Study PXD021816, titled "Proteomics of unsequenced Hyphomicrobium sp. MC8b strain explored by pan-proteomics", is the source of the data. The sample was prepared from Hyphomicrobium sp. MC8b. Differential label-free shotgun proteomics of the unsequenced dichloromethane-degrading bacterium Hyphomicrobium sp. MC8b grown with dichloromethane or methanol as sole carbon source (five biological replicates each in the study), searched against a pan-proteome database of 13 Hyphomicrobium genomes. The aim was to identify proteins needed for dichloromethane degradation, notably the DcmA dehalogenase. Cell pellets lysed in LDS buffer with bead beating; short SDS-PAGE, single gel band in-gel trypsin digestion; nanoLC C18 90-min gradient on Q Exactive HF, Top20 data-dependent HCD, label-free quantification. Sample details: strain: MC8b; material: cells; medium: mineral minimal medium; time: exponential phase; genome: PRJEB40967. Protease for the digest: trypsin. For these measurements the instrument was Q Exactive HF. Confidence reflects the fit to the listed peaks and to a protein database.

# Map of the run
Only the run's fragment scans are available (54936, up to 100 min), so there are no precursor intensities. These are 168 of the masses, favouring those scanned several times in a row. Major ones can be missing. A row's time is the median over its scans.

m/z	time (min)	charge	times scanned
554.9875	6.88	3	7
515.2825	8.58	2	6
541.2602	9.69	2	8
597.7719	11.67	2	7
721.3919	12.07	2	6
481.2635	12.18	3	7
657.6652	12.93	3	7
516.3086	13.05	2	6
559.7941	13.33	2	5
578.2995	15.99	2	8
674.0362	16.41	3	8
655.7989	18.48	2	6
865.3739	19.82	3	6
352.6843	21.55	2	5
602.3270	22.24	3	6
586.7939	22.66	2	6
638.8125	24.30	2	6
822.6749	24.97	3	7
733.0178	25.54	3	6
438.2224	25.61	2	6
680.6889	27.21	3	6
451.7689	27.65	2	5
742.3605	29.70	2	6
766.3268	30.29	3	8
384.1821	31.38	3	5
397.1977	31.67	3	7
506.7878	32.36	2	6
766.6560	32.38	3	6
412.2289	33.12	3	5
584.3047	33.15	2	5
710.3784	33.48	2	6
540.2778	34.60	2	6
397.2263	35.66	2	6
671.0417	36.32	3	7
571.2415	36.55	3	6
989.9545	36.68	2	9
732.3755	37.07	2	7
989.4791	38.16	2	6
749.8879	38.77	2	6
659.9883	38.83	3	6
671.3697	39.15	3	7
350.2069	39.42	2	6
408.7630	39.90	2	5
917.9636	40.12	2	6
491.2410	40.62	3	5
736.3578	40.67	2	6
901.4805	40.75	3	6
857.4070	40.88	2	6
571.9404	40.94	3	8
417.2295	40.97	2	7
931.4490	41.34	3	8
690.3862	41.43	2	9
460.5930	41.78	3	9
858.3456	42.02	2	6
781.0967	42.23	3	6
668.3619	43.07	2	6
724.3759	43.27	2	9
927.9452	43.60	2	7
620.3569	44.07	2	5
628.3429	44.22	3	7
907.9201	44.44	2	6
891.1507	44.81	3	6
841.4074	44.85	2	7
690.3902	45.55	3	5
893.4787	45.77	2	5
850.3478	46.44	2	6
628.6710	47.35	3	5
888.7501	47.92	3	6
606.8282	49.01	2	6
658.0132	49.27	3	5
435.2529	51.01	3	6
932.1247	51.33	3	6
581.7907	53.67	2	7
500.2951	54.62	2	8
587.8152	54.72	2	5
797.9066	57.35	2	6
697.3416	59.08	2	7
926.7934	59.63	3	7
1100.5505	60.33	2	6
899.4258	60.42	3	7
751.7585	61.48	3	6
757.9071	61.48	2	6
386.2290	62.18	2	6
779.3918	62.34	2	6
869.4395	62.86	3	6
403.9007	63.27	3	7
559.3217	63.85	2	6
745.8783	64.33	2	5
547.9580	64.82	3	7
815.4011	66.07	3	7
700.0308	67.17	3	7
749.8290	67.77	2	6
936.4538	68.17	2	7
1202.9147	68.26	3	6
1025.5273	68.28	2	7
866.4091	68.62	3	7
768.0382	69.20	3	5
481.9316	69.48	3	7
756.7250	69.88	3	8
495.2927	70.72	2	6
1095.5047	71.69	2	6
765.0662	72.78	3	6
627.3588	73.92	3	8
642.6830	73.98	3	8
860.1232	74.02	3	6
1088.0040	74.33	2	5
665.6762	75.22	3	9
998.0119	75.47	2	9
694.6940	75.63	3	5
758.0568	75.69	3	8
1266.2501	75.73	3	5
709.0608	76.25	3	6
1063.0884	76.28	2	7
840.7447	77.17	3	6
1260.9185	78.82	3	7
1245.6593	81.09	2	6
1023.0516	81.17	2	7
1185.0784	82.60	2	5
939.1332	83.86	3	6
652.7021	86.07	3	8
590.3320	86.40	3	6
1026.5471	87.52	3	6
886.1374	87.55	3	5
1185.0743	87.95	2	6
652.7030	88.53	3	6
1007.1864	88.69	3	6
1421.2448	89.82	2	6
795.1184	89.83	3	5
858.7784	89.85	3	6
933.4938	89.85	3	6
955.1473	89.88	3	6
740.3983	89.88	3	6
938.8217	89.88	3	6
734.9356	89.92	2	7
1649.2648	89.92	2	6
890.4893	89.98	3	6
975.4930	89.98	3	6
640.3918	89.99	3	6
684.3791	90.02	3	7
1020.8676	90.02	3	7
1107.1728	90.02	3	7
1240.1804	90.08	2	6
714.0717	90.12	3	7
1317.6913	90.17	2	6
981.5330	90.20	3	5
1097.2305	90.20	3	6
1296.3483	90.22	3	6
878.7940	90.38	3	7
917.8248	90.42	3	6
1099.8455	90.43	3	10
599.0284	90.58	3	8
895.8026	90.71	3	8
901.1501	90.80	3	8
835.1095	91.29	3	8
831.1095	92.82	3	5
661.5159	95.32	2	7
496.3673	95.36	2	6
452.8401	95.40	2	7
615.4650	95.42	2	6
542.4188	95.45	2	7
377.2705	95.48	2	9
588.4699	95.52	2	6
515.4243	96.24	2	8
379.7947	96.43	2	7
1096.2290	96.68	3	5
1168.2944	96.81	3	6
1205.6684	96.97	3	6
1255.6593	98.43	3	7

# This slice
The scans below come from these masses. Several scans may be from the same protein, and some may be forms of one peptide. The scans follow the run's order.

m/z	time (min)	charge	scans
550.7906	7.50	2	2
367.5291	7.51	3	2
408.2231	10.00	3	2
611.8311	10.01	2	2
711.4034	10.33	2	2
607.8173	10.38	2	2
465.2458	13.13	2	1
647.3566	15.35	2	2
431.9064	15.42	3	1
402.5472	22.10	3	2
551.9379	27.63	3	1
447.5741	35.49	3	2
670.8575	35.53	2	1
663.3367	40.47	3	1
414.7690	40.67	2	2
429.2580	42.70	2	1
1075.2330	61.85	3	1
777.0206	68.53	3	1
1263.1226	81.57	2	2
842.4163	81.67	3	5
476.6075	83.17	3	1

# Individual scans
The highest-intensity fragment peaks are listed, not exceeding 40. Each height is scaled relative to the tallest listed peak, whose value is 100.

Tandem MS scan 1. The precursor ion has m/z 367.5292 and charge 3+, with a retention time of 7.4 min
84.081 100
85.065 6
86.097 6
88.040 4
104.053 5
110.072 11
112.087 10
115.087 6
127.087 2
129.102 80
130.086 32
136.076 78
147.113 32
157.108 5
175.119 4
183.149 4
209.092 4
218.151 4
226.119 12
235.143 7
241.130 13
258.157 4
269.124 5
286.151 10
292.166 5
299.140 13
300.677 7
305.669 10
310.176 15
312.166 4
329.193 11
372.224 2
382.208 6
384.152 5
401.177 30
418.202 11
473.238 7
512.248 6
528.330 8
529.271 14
Best match: REDKVYYK (very high)
From: a variant or close relative of Large ribosomal subunit protein uL13 (rplM, A0A1I7ND39, Hyphomicrobium facile)
Assigned peaks: immonium K-17 = 84.081; immonium D = 88.040; immonium R-17 = 112.087; y1-18 = 129.102; y1-17 = 130.086; immonium Y = 136.076; y1 = 147.113; a2 = 258.157; b2-17 = 269.124; b2 = 286.151; y2-18 = 292.166; b5-18^2 = 305.669; y2 = 310.176; b3-17 = 384.152; b3 = 401.177; y3 = 473.238; b4-17 = 512.248; b4 = 529.271

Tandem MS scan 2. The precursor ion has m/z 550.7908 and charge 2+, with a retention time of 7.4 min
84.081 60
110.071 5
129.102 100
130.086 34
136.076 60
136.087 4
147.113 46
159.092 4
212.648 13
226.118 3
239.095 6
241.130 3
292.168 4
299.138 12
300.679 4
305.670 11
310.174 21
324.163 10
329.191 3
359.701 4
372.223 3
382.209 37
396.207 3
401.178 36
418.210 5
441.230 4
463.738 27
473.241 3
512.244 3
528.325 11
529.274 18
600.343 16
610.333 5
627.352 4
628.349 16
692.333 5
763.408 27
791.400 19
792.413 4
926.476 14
Same neutral mass as scan 1, at another charge and at about the same time. The peaks in common include scan 1's b3, b4, y1, y2 and y3.
Best match: REDKVYYK (very high)
From: a variant or close relative of Large ribosomal subunit protein uL13 (rplM, A0A1I7ND39, Hyphomicrobium facile)
Assigned peaks: immonium K-17 = 84.081; y1-18 = 129.102; y1-17 = 130.086; immonium Y = 136.076; y1 = 147.113; y2-18 = 292.168; b5-18^2 = 305.670; y2 = 310.174; b6^2 = 396.207; b3 = 401.178; y7-18^2 = 463.738; y3 = 473.241; b4-17 = 512.244; b4 = 529.274; a5 = 600.343; b5-18 = 610.333; b5 = 628.349; a6 = 763.408; b6 = 791.400; y7-18 = 926.476

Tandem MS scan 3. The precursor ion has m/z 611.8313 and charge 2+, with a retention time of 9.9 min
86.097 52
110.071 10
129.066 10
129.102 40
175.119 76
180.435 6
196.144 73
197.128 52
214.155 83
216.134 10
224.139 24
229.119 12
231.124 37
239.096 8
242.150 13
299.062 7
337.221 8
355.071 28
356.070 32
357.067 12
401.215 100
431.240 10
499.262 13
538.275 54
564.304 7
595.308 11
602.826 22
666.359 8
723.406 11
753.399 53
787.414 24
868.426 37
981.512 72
Best match: QILDSKHPER (very high)
From: Large ribosomal subunit protein uL13 (rplM, A0A1I7ND39, Hyphomicrobium facile)
Assigned peaks: immonium L/I = 86.097; immonium H = 110.071; y1 = 175.119; a2 = 214.155; internal SK = 216.134; b2-18 = 224.139; internal LD = 229.119; b2 = 242.150; b3-18 = 337.221; y3 = 401.215; y4 = 538.275; precursor-18^2 = 602.826; y6 = 753.399; y7 = 868.426; y8 = 981.512

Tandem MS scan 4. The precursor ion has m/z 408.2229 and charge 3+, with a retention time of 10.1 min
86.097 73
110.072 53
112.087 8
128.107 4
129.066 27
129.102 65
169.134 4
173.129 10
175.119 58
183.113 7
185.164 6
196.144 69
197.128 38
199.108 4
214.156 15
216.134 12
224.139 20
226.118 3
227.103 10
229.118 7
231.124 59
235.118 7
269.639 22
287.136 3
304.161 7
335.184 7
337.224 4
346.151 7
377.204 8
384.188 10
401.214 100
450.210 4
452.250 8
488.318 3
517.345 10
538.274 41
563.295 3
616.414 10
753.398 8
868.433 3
Same neutral mass as scan 3, in a different charge state and at about the same time. The peaks in common include that scan's y1, y3, y4, y6 and y7.
Best match: QILDSKHPER (very high)
From: Large ribosomal subunit protein uL13 (rplM, A0A1I7ND39, Hyphomicrobium facile)
Assigned peaks: immonium L/I = 86.097; immonium H = 110.072; immonium R-17 = 112.087; y1 = 175.119; internal PE-28 = 199.108; a2 = 214.156; internal SK = 216.134; b2-18 = 224.139; internal PE = 227.103; internal LD = 229.118; internal HP = 235.118; y4^2 = 269.639; y2-17 = 287.136; y2 = 304.161; b3-18 = 337.224; y6^2 = 377.204; y3-17 = 384.188; y3 = 401.214; b4-18 = 452.250; y4 = 538.274; y6 = 753.398; y7 = 868.433

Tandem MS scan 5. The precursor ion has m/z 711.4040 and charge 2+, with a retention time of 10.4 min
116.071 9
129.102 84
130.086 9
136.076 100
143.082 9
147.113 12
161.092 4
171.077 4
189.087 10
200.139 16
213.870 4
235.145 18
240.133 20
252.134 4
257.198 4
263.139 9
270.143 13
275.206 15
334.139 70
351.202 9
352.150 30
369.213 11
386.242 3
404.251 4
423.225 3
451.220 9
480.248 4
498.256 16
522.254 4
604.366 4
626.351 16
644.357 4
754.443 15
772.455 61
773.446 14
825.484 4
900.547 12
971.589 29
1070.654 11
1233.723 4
Best match: STYVAKPATVEKK (very high)
From: Large ribosomal subunit protein uL13 (rplM, A0A1I7ND39, Hyphomicrobium facile)
Assigned peaks: y1-18 = 129.102; y1-17 = 130.086; immonium Y = 136.076; y1 = 147.113; a2 = 161.092; b2-18 = 171.077; b2 = 189.087; internal AK = 200.139; internal YV-28 = 235.145; internal PAT-18 = 252.134; y2-18 = 257.198; internal YV = 263.139; internal PAT = 270.143; y2 = 275.206; b3-18 = 334.139; b3 = 352.150; internal PATV = 369.213; y3-18 = 386.242; y3 = 404.251; a4 = 423.225; b4 = 451.220; internal PATVE = 498.256; b5 = 522.254; y5 = 604.366; internal PATVEK = 626.351; y7-18 = 754.443; y7 = 772.455; y8 = 900.547; y9 = 971.589; y10 = 1070.654; y11 = 1233.723

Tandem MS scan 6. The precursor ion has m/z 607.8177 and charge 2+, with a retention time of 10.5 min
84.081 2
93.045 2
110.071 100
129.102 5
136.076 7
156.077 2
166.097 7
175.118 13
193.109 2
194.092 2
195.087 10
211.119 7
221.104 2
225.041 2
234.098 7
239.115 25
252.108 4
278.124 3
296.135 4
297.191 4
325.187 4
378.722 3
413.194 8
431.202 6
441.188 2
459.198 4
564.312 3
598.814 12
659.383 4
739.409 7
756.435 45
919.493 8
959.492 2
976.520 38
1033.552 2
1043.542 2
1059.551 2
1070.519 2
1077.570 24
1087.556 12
Best match: HTGYPGGIKER (very high)
From: Large ribosomal subunit protein uL13 (rplM, A0A1I7ND39, Hyphomicrobium facile)
Assigned peaks: immonium K-17 = 84.081; immonium H = 110.071; immonium Y = 136.076; y1 = 175.118; a2 = 211.119; b2-18 = 221.104; b2 = 239.115; b3-18 = 278.124; b3 = 296.135; internal PGGI = 325.187; y7^2 = 378.722; a4 = 431.202; b4-18 = 441.188; b4 = 459.198; precursor-18^2 = 598.814; y6 = 659.383; y7-17 = 739.409; y7 = 756.435; y8 = 919.493; y9-17 = 959.492; y9 = 976.520; y10-18 = 1059.551; y10 = 1077.570

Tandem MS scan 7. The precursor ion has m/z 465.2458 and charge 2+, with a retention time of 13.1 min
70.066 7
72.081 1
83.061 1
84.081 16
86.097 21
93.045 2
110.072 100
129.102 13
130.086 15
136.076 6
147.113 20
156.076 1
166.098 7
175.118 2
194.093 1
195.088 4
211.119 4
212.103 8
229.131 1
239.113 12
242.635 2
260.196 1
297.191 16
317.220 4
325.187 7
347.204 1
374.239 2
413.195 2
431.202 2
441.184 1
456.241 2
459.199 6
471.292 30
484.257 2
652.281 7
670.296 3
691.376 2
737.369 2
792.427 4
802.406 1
Compared with scan 6, this peptide measures about 285.14 Da lighter. Shared peaks include that scan's b2 and b4. Shifted by that mass: that scan's y6 to 374.239 (y4 here), y7 to 471.292 (y5 here), y9 to 691.376 (y7 here), y10 to 792.427 (y8 here).
Best match: HTGYPGGIK (very high)
From: Large ribosomal subunit protein uL13 (rplM, A0A1I7ND39, Hyphomicrobium facile)
Assigned peaks: immonium P = 70.066; immonium K-17 = 84.081; immonium L/I = 86.097; immonium H = 110.072; y1-18 = 129.102; y1-17 = 130.086; immonium Y = 136.076; y1 = 147.113; a2 = 211.119; internal PGG = 212.103; b2 = 239.113; y2 = 260.196; y3 = 317.220; internal PGGI = 325.187; y4 = 374.239; a4 = 431.202; b4-18 = 441.184; precursor-18^2 = 456.241; b4 = 459.199; y5 = 471.292; b7-18 = 652.281; b7 = 670.296; y7 = 691.376; y8 = 792.427

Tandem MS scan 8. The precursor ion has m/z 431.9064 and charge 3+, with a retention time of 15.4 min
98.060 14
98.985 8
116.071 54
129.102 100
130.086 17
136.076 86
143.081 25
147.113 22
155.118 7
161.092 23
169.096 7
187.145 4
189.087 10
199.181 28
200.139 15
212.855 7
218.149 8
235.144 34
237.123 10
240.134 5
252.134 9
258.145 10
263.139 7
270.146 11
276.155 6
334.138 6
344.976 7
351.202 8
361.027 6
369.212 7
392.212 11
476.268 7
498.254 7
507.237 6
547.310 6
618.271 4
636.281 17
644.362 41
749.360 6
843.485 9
Relative to scan 5, this peptide measures about 128.10 Da lighter. Shared peaks include scan 5's b2 and y1. Moved by the same mass: that scan's y3 to 276.155 (y2 here), y5 to 476.268 (y4 here), y7 to 644.362 (y6 here), y9 to 843.485 (y8 here).
Best match: STYVAKPATVEK (very high)
From: Large ribosomal subunit protein uL13 (rplM, A0A1I7ND39, Hyphomicrobium facile)
Assigned peaks: y1-18 = 129.102; y1-17 = 130.086; immonium Y = 136.076; y1 = 147.113; a2 = 161.092; b2 = 189.087; internal PAT-18 = 252.134; y2-18 = 258.145; internal PAT = 270.146; y2 = 276.155; b3-18 = 334.138; y10^3 = 369.212; y4 = 476.268; internal PATVE = 498.254; y5 = 547.310; y6 = 644.362; y8 = 843.485

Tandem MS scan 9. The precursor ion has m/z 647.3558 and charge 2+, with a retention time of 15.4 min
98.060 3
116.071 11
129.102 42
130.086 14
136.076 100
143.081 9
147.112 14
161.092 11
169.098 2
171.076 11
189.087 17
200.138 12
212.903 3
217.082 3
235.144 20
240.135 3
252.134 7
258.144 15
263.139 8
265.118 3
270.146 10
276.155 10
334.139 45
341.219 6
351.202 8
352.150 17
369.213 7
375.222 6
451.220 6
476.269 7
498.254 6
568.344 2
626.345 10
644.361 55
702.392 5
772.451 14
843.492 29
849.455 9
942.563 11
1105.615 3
The same neutral mass as scan 8, in a different charge state and at about the same time. Recurring here: scan 8's b2, y1, y2, y4, y6 and y8.
Best match: STYVAKPATVEK (very high)
From: Large ribosomal subunit protein uL13 (rplM, A0A1I7ND39, Hyphomicrobium facile)
Assigned peaks: y1-18 = 129.102; y1-17 = 130.086; immonium Y = 136.076; y1 = 147.112; a2 = 161.092; internal PA = 169.098; b2-18 = 171.076; b2 = 189.087; internal AK = 200.138; internal YV-28 = 235.144; internal PAT-18 = 252.134; y2-18 = 258.144; internal YV = 263.139; internal TY = 265.118; internal PAT = 270.146; y2 = 276.155; b3-18 = 334.139; b3 = 352.150; internal PATV = 369.213; y3 = 375.222; b4 = 451.220; y4 = 476.269; internal PATVE = 498.254; y6-18 = 626.345; y6 = 644.361; y7 = 772.451; y8 = 843.492; y9 = 942.563; y10 = 1105.615

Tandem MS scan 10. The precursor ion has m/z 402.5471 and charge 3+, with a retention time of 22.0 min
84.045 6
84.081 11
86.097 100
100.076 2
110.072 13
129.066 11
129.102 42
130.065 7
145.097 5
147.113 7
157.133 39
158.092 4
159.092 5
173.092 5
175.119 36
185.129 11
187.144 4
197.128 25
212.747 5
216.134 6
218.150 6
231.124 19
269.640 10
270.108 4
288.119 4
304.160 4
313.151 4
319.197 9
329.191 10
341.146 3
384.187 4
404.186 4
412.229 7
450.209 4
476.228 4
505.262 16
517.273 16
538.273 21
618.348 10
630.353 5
Relative to scan 4, the neutral mass is about 17.03 Da lighter. The peaks in common include that scan's y1, y2, y4 and y4^2.
Best match: [Gln->pyro-Glu]-QILDSKHPER (high)
From: Large ribosomal subunit protein uL13 (rplM, A0A1I7ND39, Hyphomicrobium facile)
Assigned peaks: a1 = 84.045; immonium K-17 = 84.081; immonium L/I = 86.097; immonium H = 110.072; y1-17 = 158.092; y1 = 175.119; a2 = 197.128; internal SK = 216.134; y4^2 = 269.640; y2 = 304.160; y3-17 = 384.187; y4 = 538.273

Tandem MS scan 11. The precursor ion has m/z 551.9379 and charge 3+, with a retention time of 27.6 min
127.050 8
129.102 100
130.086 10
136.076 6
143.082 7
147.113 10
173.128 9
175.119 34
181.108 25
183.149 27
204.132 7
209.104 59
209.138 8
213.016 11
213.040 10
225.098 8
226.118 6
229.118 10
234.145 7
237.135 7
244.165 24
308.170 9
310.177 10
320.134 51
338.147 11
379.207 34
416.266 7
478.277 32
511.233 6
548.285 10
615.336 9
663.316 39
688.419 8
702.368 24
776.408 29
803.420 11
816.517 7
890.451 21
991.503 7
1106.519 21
Best match: HAEPIDTSTSHVGFR (very high)
Assigned peaks: y1 = 175.119; a2 = 181.108; b2 = 209.104; internal HV-28 = 209.138; internal SH = 225.098; internal ID = 229.118; internal HV = 237.135; y5^2 = 308.170; b3-18 = 320.134; b3 = 338.147; y3 = 379.207; y4 = 478.277; b10-18^2 = 511.233; b5 = 548.285; y5 = 615.336; b6 = 663.316; y6 = 702.368; y7 = 803.420; y8 = 890.451; y9 = 991.503; y10 = 1106.519

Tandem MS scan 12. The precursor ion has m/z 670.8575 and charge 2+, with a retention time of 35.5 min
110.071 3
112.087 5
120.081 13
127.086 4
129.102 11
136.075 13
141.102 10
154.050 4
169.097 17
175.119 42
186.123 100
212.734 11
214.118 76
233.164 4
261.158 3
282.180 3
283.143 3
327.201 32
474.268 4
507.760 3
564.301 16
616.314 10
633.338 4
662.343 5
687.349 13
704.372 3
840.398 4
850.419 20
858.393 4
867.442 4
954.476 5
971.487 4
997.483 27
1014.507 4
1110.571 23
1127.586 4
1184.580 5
Best match: NVIFYATSNRR (low); else NVLFYATSNRR (low)
Leucine and isoleucine cannot be told apart here.
From: Uncharacterized protein (SAMN04488557_1813, A0A1I7NEM2, Hyphomicrobium facile)
Assigned peaks under the best match: immonium R-17 = 112.087; immonium F = 120.081; immonium Y = 136.075; y1 = 175.119; a2 = 186.123; b2 = 214.118; internal IF-28 = 233.164; internal IF = 261.158; b3 = 327.201; b4 = 474.268; y8^2 = 507.760; y9^2 = 564.301; y5-17 = 616.314; y5 = 633.338; precursor-17^2 = 662.343; y6-17 = 687.349; y6 = 704.372; y7-17 = 850.419; y7 = 867.442; y8-17 = 997.483; y8 = 1014.507; y9-17 = 1110.571; y9 = 1127.586

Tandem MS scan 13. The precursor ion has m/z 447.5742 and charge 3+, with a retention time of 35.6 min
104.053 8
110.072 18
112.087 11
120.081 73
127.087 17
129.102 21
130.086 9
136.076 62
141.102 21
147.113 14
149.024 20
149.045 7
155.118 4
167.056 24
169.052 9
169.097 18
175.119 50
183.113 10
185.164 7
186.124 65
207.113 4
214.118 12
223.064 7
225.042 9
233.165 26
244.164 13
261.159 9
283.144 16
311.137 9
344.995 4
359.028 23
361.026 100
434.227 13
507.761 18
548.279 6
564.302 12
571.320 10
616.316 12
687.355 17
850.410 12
Best match: NVIFYATSNRR (low); else NVLFYATSNRR (low)
Leucine and isoleucine cannot be told apart here.
From: Uncharacterized protein (SAMN04488557_1813, A0A1I7NEM2, Hyphomicrobium facile)
Assigned peaks under the best match: immonium R-17 = 112.087; immonium F = 120.081; immonium Y = 136.076; y1 = 175.119; a2 = 186.124; b2 = 214.118; internal IF-28 = 233.165; internal IF = 261.159; internal FY-28 = 283.144; internal FY = 311.137; y7^2 = 434.227; y8^2 = 507.761; y9^2 = 564.302; y5-17 = 616.316; y6-17 = 687.355; y7-17 = 850.410

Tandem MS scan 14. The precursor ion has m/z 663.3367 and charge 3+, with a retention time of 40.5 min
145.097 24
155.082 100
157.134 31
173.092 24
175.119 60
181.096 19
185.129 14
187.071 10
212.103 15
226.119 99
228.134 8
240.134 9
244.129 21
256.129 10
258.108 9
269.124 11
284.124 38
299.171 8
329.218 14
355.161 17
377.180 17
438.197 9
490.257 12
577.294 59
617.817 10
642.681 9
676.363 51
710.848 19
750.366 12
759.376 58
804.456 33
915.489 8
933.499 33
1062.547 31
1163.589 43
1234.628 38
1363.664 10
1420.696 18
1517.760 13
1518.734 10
Best match: ATAINPGEATEEKVSLSDR (very high)
From: Uncharacterized protein (SAMN04488557_1813, A0A1I7NEM2, Hyphomicrobium facile)
Assigned peaks: a2 = 145.097; b2-18 = 155.082; internal AI-28 = 157.134; b2 = 173.092; y1 = 175.119; internal AI = 185.129; internal GE = 187.071; internal NP = 212.103; b3-18 = 226.119; internal IN = 228.134; b3 = 244.129; internal GEA = 258.108; internal NPG = 269.124; internal PGE = 284.124; internal AIN = 299.171; internal PGEA = 355.161; y3 = 377.180; y4 = 490.257; y5 = 577.294; y11^2 = 617.817; y6 = 676.363; y13^2 = 710.848; y14-18^2 = 750.366; y14^2 = 759.376; y7 = 804.456; y8-18 = 915.489; y8 = 933.499; y9 = 1062.547; y10 = 1163.589; y11 = 1234.628; y12 = 1363.664; y13 = 1420.696; y14 = 1517.760

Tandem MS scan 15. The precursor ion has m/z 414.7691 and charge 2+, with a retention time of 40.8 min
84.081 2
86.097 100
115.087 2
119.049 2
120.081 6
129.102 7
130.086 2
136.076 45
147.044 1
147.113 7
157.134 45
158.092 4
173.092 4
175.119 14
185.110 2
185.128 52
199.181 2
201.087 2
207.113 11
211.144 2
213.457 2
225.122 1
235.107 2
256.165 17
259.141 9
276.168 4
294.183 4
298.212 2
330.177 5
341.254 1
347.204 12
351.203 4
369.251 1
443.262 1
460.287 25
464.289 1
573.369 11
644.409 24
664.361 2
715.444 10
Best match: LAALIATR (very high)
From: Large ribosomal subunit protein uL13 (rplM, A0A1I7ND39, Hyphomicrobium facile)
Assigned peaks: immonium L/I = 86.097; a2 = 157.134; y1-17 = 158.092; internal AT = 173.092; y1 = 175.119; b2 = 185.128; b3 = 256.165; y2-17 = 259.141; y2 = 276.168; internal ALI = 298.212; y3-17 = 330.177; a4 = 341.254; y3 = 347.204; b4 = 369.251; y4-17 = 443.262; y4 = 460.287; y5 = 573.369; y6 = 644.409; y7 = 715.444

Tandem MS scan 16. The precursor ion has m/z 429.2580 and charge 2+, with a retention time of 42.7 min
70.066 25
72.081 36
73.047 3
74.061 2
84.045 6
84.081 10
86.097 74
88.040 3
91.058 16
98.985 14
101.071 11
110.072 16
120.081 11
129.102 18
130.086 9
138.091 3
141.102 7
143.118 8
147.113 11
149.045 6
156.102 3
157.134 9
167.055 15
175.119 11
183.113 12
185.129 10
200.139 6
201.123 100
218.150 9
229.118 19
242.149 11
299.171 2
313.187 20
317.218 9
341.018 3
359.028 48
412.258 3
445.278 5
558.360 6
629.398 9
Best match: DLAIQVAK (high)
From: Arginine biosynthesis bifunctional protein ArgJ (argJ, A0A1I7NS12, Hyphomicrobium facile)
Assigned peaks: immonium V = 72.081; immonium Q-17 = 84.045; immonium K-17 = 84.081; immonium L/I = 86.097; a1 = 88.040; immonium Q = 101.071; y1-18 = 129.102; y1-17 = 130.086; y1 = 147.113; internal LA-28 = 157.134; internal LA = 185.129; y2-18 = 200.139; a2 = 201.123; y2 = 218.150; b2 = 229.118; internal IQ = 242.149; internal QVA = 299.171; internal AIQ = 313.187; y3 = 317.218; internal AIQV = 412.258; y4 = 445.278; y5 = 558.360; y6 = 629.398

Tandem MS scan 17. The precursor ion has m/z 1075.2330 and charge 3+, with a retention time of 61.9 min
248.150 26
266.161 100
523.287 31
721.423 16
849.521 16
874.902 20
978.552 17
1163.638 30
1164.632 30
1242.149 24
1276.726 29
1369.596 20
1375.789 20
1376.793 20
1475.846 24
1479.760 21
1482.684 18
Best match: HKPIYTPHVDC[Carbamidomethyl]GDNIVVINAEKVVFTGAK as its M+2 isotope (low); else HKPIYTPHVDC[Carbamidomethyl]GDN[Deamidated]IVVINAEKVVFTGAK as its M+1 isotope (very low)
The extra dalton could be deamidation or an isotope peak.
From: Large ribosomal subunit protein uL13 (rplM, A0A1I7ND39, Hyphomicrobium facile)
Assigned peaks under the best match: b2-18 = 248.150; b2 = 266.161; y5 = 523.287; y7 = 721.423; y8 = 849.521; y9 = 978.552; y11 = 1163.638; y11 iso1 = 1164.632; y12 = 1276.726; y13 = 1375.789; y13 iso1 = 1376.793

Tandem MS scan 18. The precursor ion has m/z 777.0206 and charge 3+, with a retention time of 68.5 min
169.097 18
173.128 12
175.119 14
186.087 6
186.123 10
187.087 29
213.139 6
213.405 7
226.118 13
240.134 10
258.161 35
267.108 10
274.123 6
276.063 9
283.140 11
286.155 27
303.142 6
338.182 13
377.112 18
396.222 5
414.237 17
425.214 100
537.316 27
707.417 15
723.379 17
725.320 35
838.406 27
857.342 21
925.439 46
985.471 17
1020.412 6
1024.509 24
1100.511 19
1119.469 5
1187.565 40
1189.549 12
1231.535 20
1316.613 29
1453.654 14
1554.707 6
Best match: VWTC[Carbamidomethyl]DLTHEYVSINADYRS (very high)
From: Arginine biosynthesis bifunctional protein ArgJ (argJ, A0A1I7NS12, Hyphomicrobium facile)
Assigned peaks: internal NA = 186.087; a2 = 258.161; internal HE = 267.108; internal C[Carbamidomethyl]D = 276.063; b2 = 286.155; internal TC[Carbamidomethyl]D = 377.112; internal VSIN = 414.237; y3 = 425.214; y6 = 725.320; y7 = 838.406; y8 = 925.439; y9 = 1024.509; y10 = 1187.565; y11 = 1316.613; y12 = 1453.654; y13 = 1554.707

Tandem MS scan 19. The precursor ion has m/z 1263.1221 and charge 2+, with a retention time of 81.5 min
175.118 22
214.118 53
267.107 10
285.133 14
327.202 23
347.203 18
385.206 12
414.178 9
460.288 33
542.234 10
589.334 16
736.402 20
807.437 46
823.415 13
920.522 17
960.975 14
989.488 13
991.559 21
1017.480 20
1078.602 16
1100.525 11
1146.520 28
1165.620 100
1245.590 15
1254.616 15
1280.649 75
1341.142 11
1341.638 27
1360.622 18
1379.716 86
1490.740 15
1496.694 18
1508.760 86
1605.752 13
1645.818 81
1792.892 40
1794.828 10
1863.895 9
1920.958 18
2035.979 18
Best match: VNLYDGAFHEVDSSAIAFEIATR (very high)
Assigned peaks: y1 = 175.118; b2 = 214.118; internal HE = 267.107; internal FH = 285.133; b3 = 327.202; y3 = 347.203; internal FHE = 414.178; y4 = 460.288; y5 = 589.334; y6 = 736.402; y7 = 807.437; y15^2 = 823.415; y8 = 920.522; y18^2 = 960.975; a9 = 989.488; y9 = 991.559; b9 = 1017.480; y10 = 1078.602; b10 = 1146.520; y11 = 1165.620; b11 = 1245.590; precursor-17^2 = 1254.616; y12 = 1280.649; b12 = 1360.622; y13 = 1379.716; y14-18 = 1490.740; y14 = 1508.760; y15 = 1645.818; y16 = 1792.892; y18 = 1920.958; y19 = 2035.979

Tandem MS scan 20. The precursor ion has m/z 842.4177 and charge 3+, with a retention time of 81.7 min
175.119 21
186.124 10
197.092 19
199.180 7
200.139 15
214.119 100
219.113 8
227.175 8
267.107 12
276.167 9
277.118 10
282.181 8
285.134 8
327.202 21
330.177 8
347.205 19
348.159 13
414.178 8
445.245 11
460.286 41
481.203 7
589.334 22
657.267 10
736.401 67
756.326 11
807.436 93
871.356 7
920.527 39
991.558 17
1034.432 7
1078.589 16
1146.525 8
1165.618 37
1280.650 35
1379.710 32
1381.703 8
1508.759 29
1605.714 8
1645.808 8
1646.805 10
The same neutral mass as scan 19, at another charge and at about the same time. Recurring here: scan 19's y8, y9, y10, y11, y12, y13, y14 and y15.
Best match: VNLYDGAFHEVDSSAIAFEIATR (very high)
Assigned peaks: y1 = 175.119; a2 = 186.124; b2-17 = 197.092; b2 = 214.119; internal AF = 219.113; internal HE = 267.107; y2 = 276.167; internal FE = 277.118; internal FH = 285.134; b3 = 327.202; y3-17 = 330.177; y3 = 347.205; internal AFE = 348.159; internal FHE = 414.178; y4 = 460.286; internal HEVD = 481.203; y5 = 589.334; y6 = 736.401; y7 = 807.436; y8 = 920.527; y9 = 991.558; y10 = 1078.589; b10 = 1146.525; y11 = 1165.618; y12 = 1280.650; y13 = 1379.710; y14 = 1508.759; b15 = 1605.714; y15 = 1645.808; y15 iso1 = 1646.805

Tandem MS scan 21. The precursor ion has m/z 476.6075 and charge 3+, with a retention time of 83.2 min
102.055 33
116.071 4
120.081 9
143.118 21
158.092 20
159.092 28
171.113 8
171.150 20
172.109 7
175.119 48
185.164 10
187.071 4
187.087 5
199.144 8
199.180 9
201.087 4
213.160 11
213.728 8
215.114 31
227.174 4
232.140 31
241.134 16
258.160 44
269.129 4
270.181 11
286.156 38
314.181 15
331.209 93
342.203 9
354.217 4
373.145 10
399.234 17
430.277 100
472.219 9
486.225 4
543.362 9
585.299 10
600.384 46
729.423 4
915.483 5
Best match: WVLIDAEGLVVGR as its M+1 isotope (very high)
From: Large ribosomal subunit protein uL13 (rplM, A0A1I7ND39, Hyphomicrobium facile)
Assigned peaks: immonium E = 102.055; internal GL-28 = 143.118; y1-17 = 158.092; immonium W = 159.092; internal GL = 171.113; internal VV-28 = 171.150; y1 = 175.119; internal VL-28 = 185.164; internal DA = 187.071; internal VV = 199.144; internal LI-28 = 199.180; internal AE = 201.087; internal VL = 213.160; y2-17 = 215.114; internal LI = 227.174; y2 = 232.140; a2 = 258.160; internal GLV = 270.181; b2 = 286.156; y3-17 = 314.181; y3 = 331.209; internal LID = 342.203; b3 = 399.234; y4 = 430.277; y5 = 543.362; y6 = 600.384; y7 = 729.423; y9 = 915.483

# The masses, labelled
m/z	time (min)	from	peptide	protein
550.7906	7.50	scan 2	REDKVYYK	a variant or close relative of rplM
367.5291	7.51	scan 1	REDKVYYK	a variant or close relative of rplM
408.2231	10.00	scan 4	QILDSKHPER	rplM
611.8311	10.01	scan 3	QILDSKHPER	rplM
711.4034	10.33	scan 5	STYVAKPATVEKK	rplM
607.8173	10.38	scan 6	HTGYPGGIKER	rplM
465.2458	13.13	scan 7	HTGYPGGIK	rplM
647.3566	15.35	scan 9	STYVAKPATVEK	rplM
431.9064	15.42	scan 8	STYVAKPATVEK	rplM
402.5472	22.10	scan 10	[Gln->pyro-Glu]-QILDSKHPER	rplM
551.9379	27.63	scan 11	HAEPIDTSTSHVGFR	-
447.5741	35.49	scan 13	NVIFYATSNRR (I or L uncertain)	Uncharacterized protein (A0A1I7NEM2)
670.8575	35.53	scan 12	NVIFYATSNRR (I or L uncertain)	Uncharacterized protein (A0A1I7NEM2)
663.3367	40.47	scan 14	ATAINPGEATEEKVSLSDR	Uncharacterized protein (A0A1I7NEM2)
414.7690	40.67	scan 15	LAALIATR	rplM
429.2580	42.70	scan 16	DLAIQVAK	argJ
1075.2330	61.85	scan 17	HKPIYTPHVDC[Carbamidomethyl]GDNIVVINAEKVVFTGAK as its M+2 isotope (uncertain)	rplM
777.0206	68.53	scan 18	VWTC[Carbamidomethyl]DLTHEYVSINADYRS	argJ
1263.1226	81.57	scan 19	VNLYDGAFHEVDSSAIAFEIATR	-
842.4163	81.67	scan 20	VNLYDGAFHEVDSSAIAFEIATR	-
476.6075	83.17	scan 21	WVLIDAEGLVVGR as its M+1 isotope	rplM

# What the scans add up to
- Scans 1, 2, 3, 4, 5, 6, 7, 8, 9, 10, 15, 17 and 21: 9 peptides of Large ribosomal subunit protein uL13 (rplM, A0A1I7ND39, Hyphomicrobium facile) or of its close relatives.
- Scans 12, 13 and 14: 2 peptides of Uncharacterized protein (SAMN04488557_1813, A0A1I7NEM2, Hyphomicrobium facile). These scans cover residues 174-184 and 197-215 of its 287 residues.
- Scans 16 and 18: 2 peptides of Arginine biosynthesis bifunctional protein ArgJ (argJ, A0A1I7NS12, Hyphomicrobium facile). These scans cover residues 277-284 and 397-415 of its 415 residues.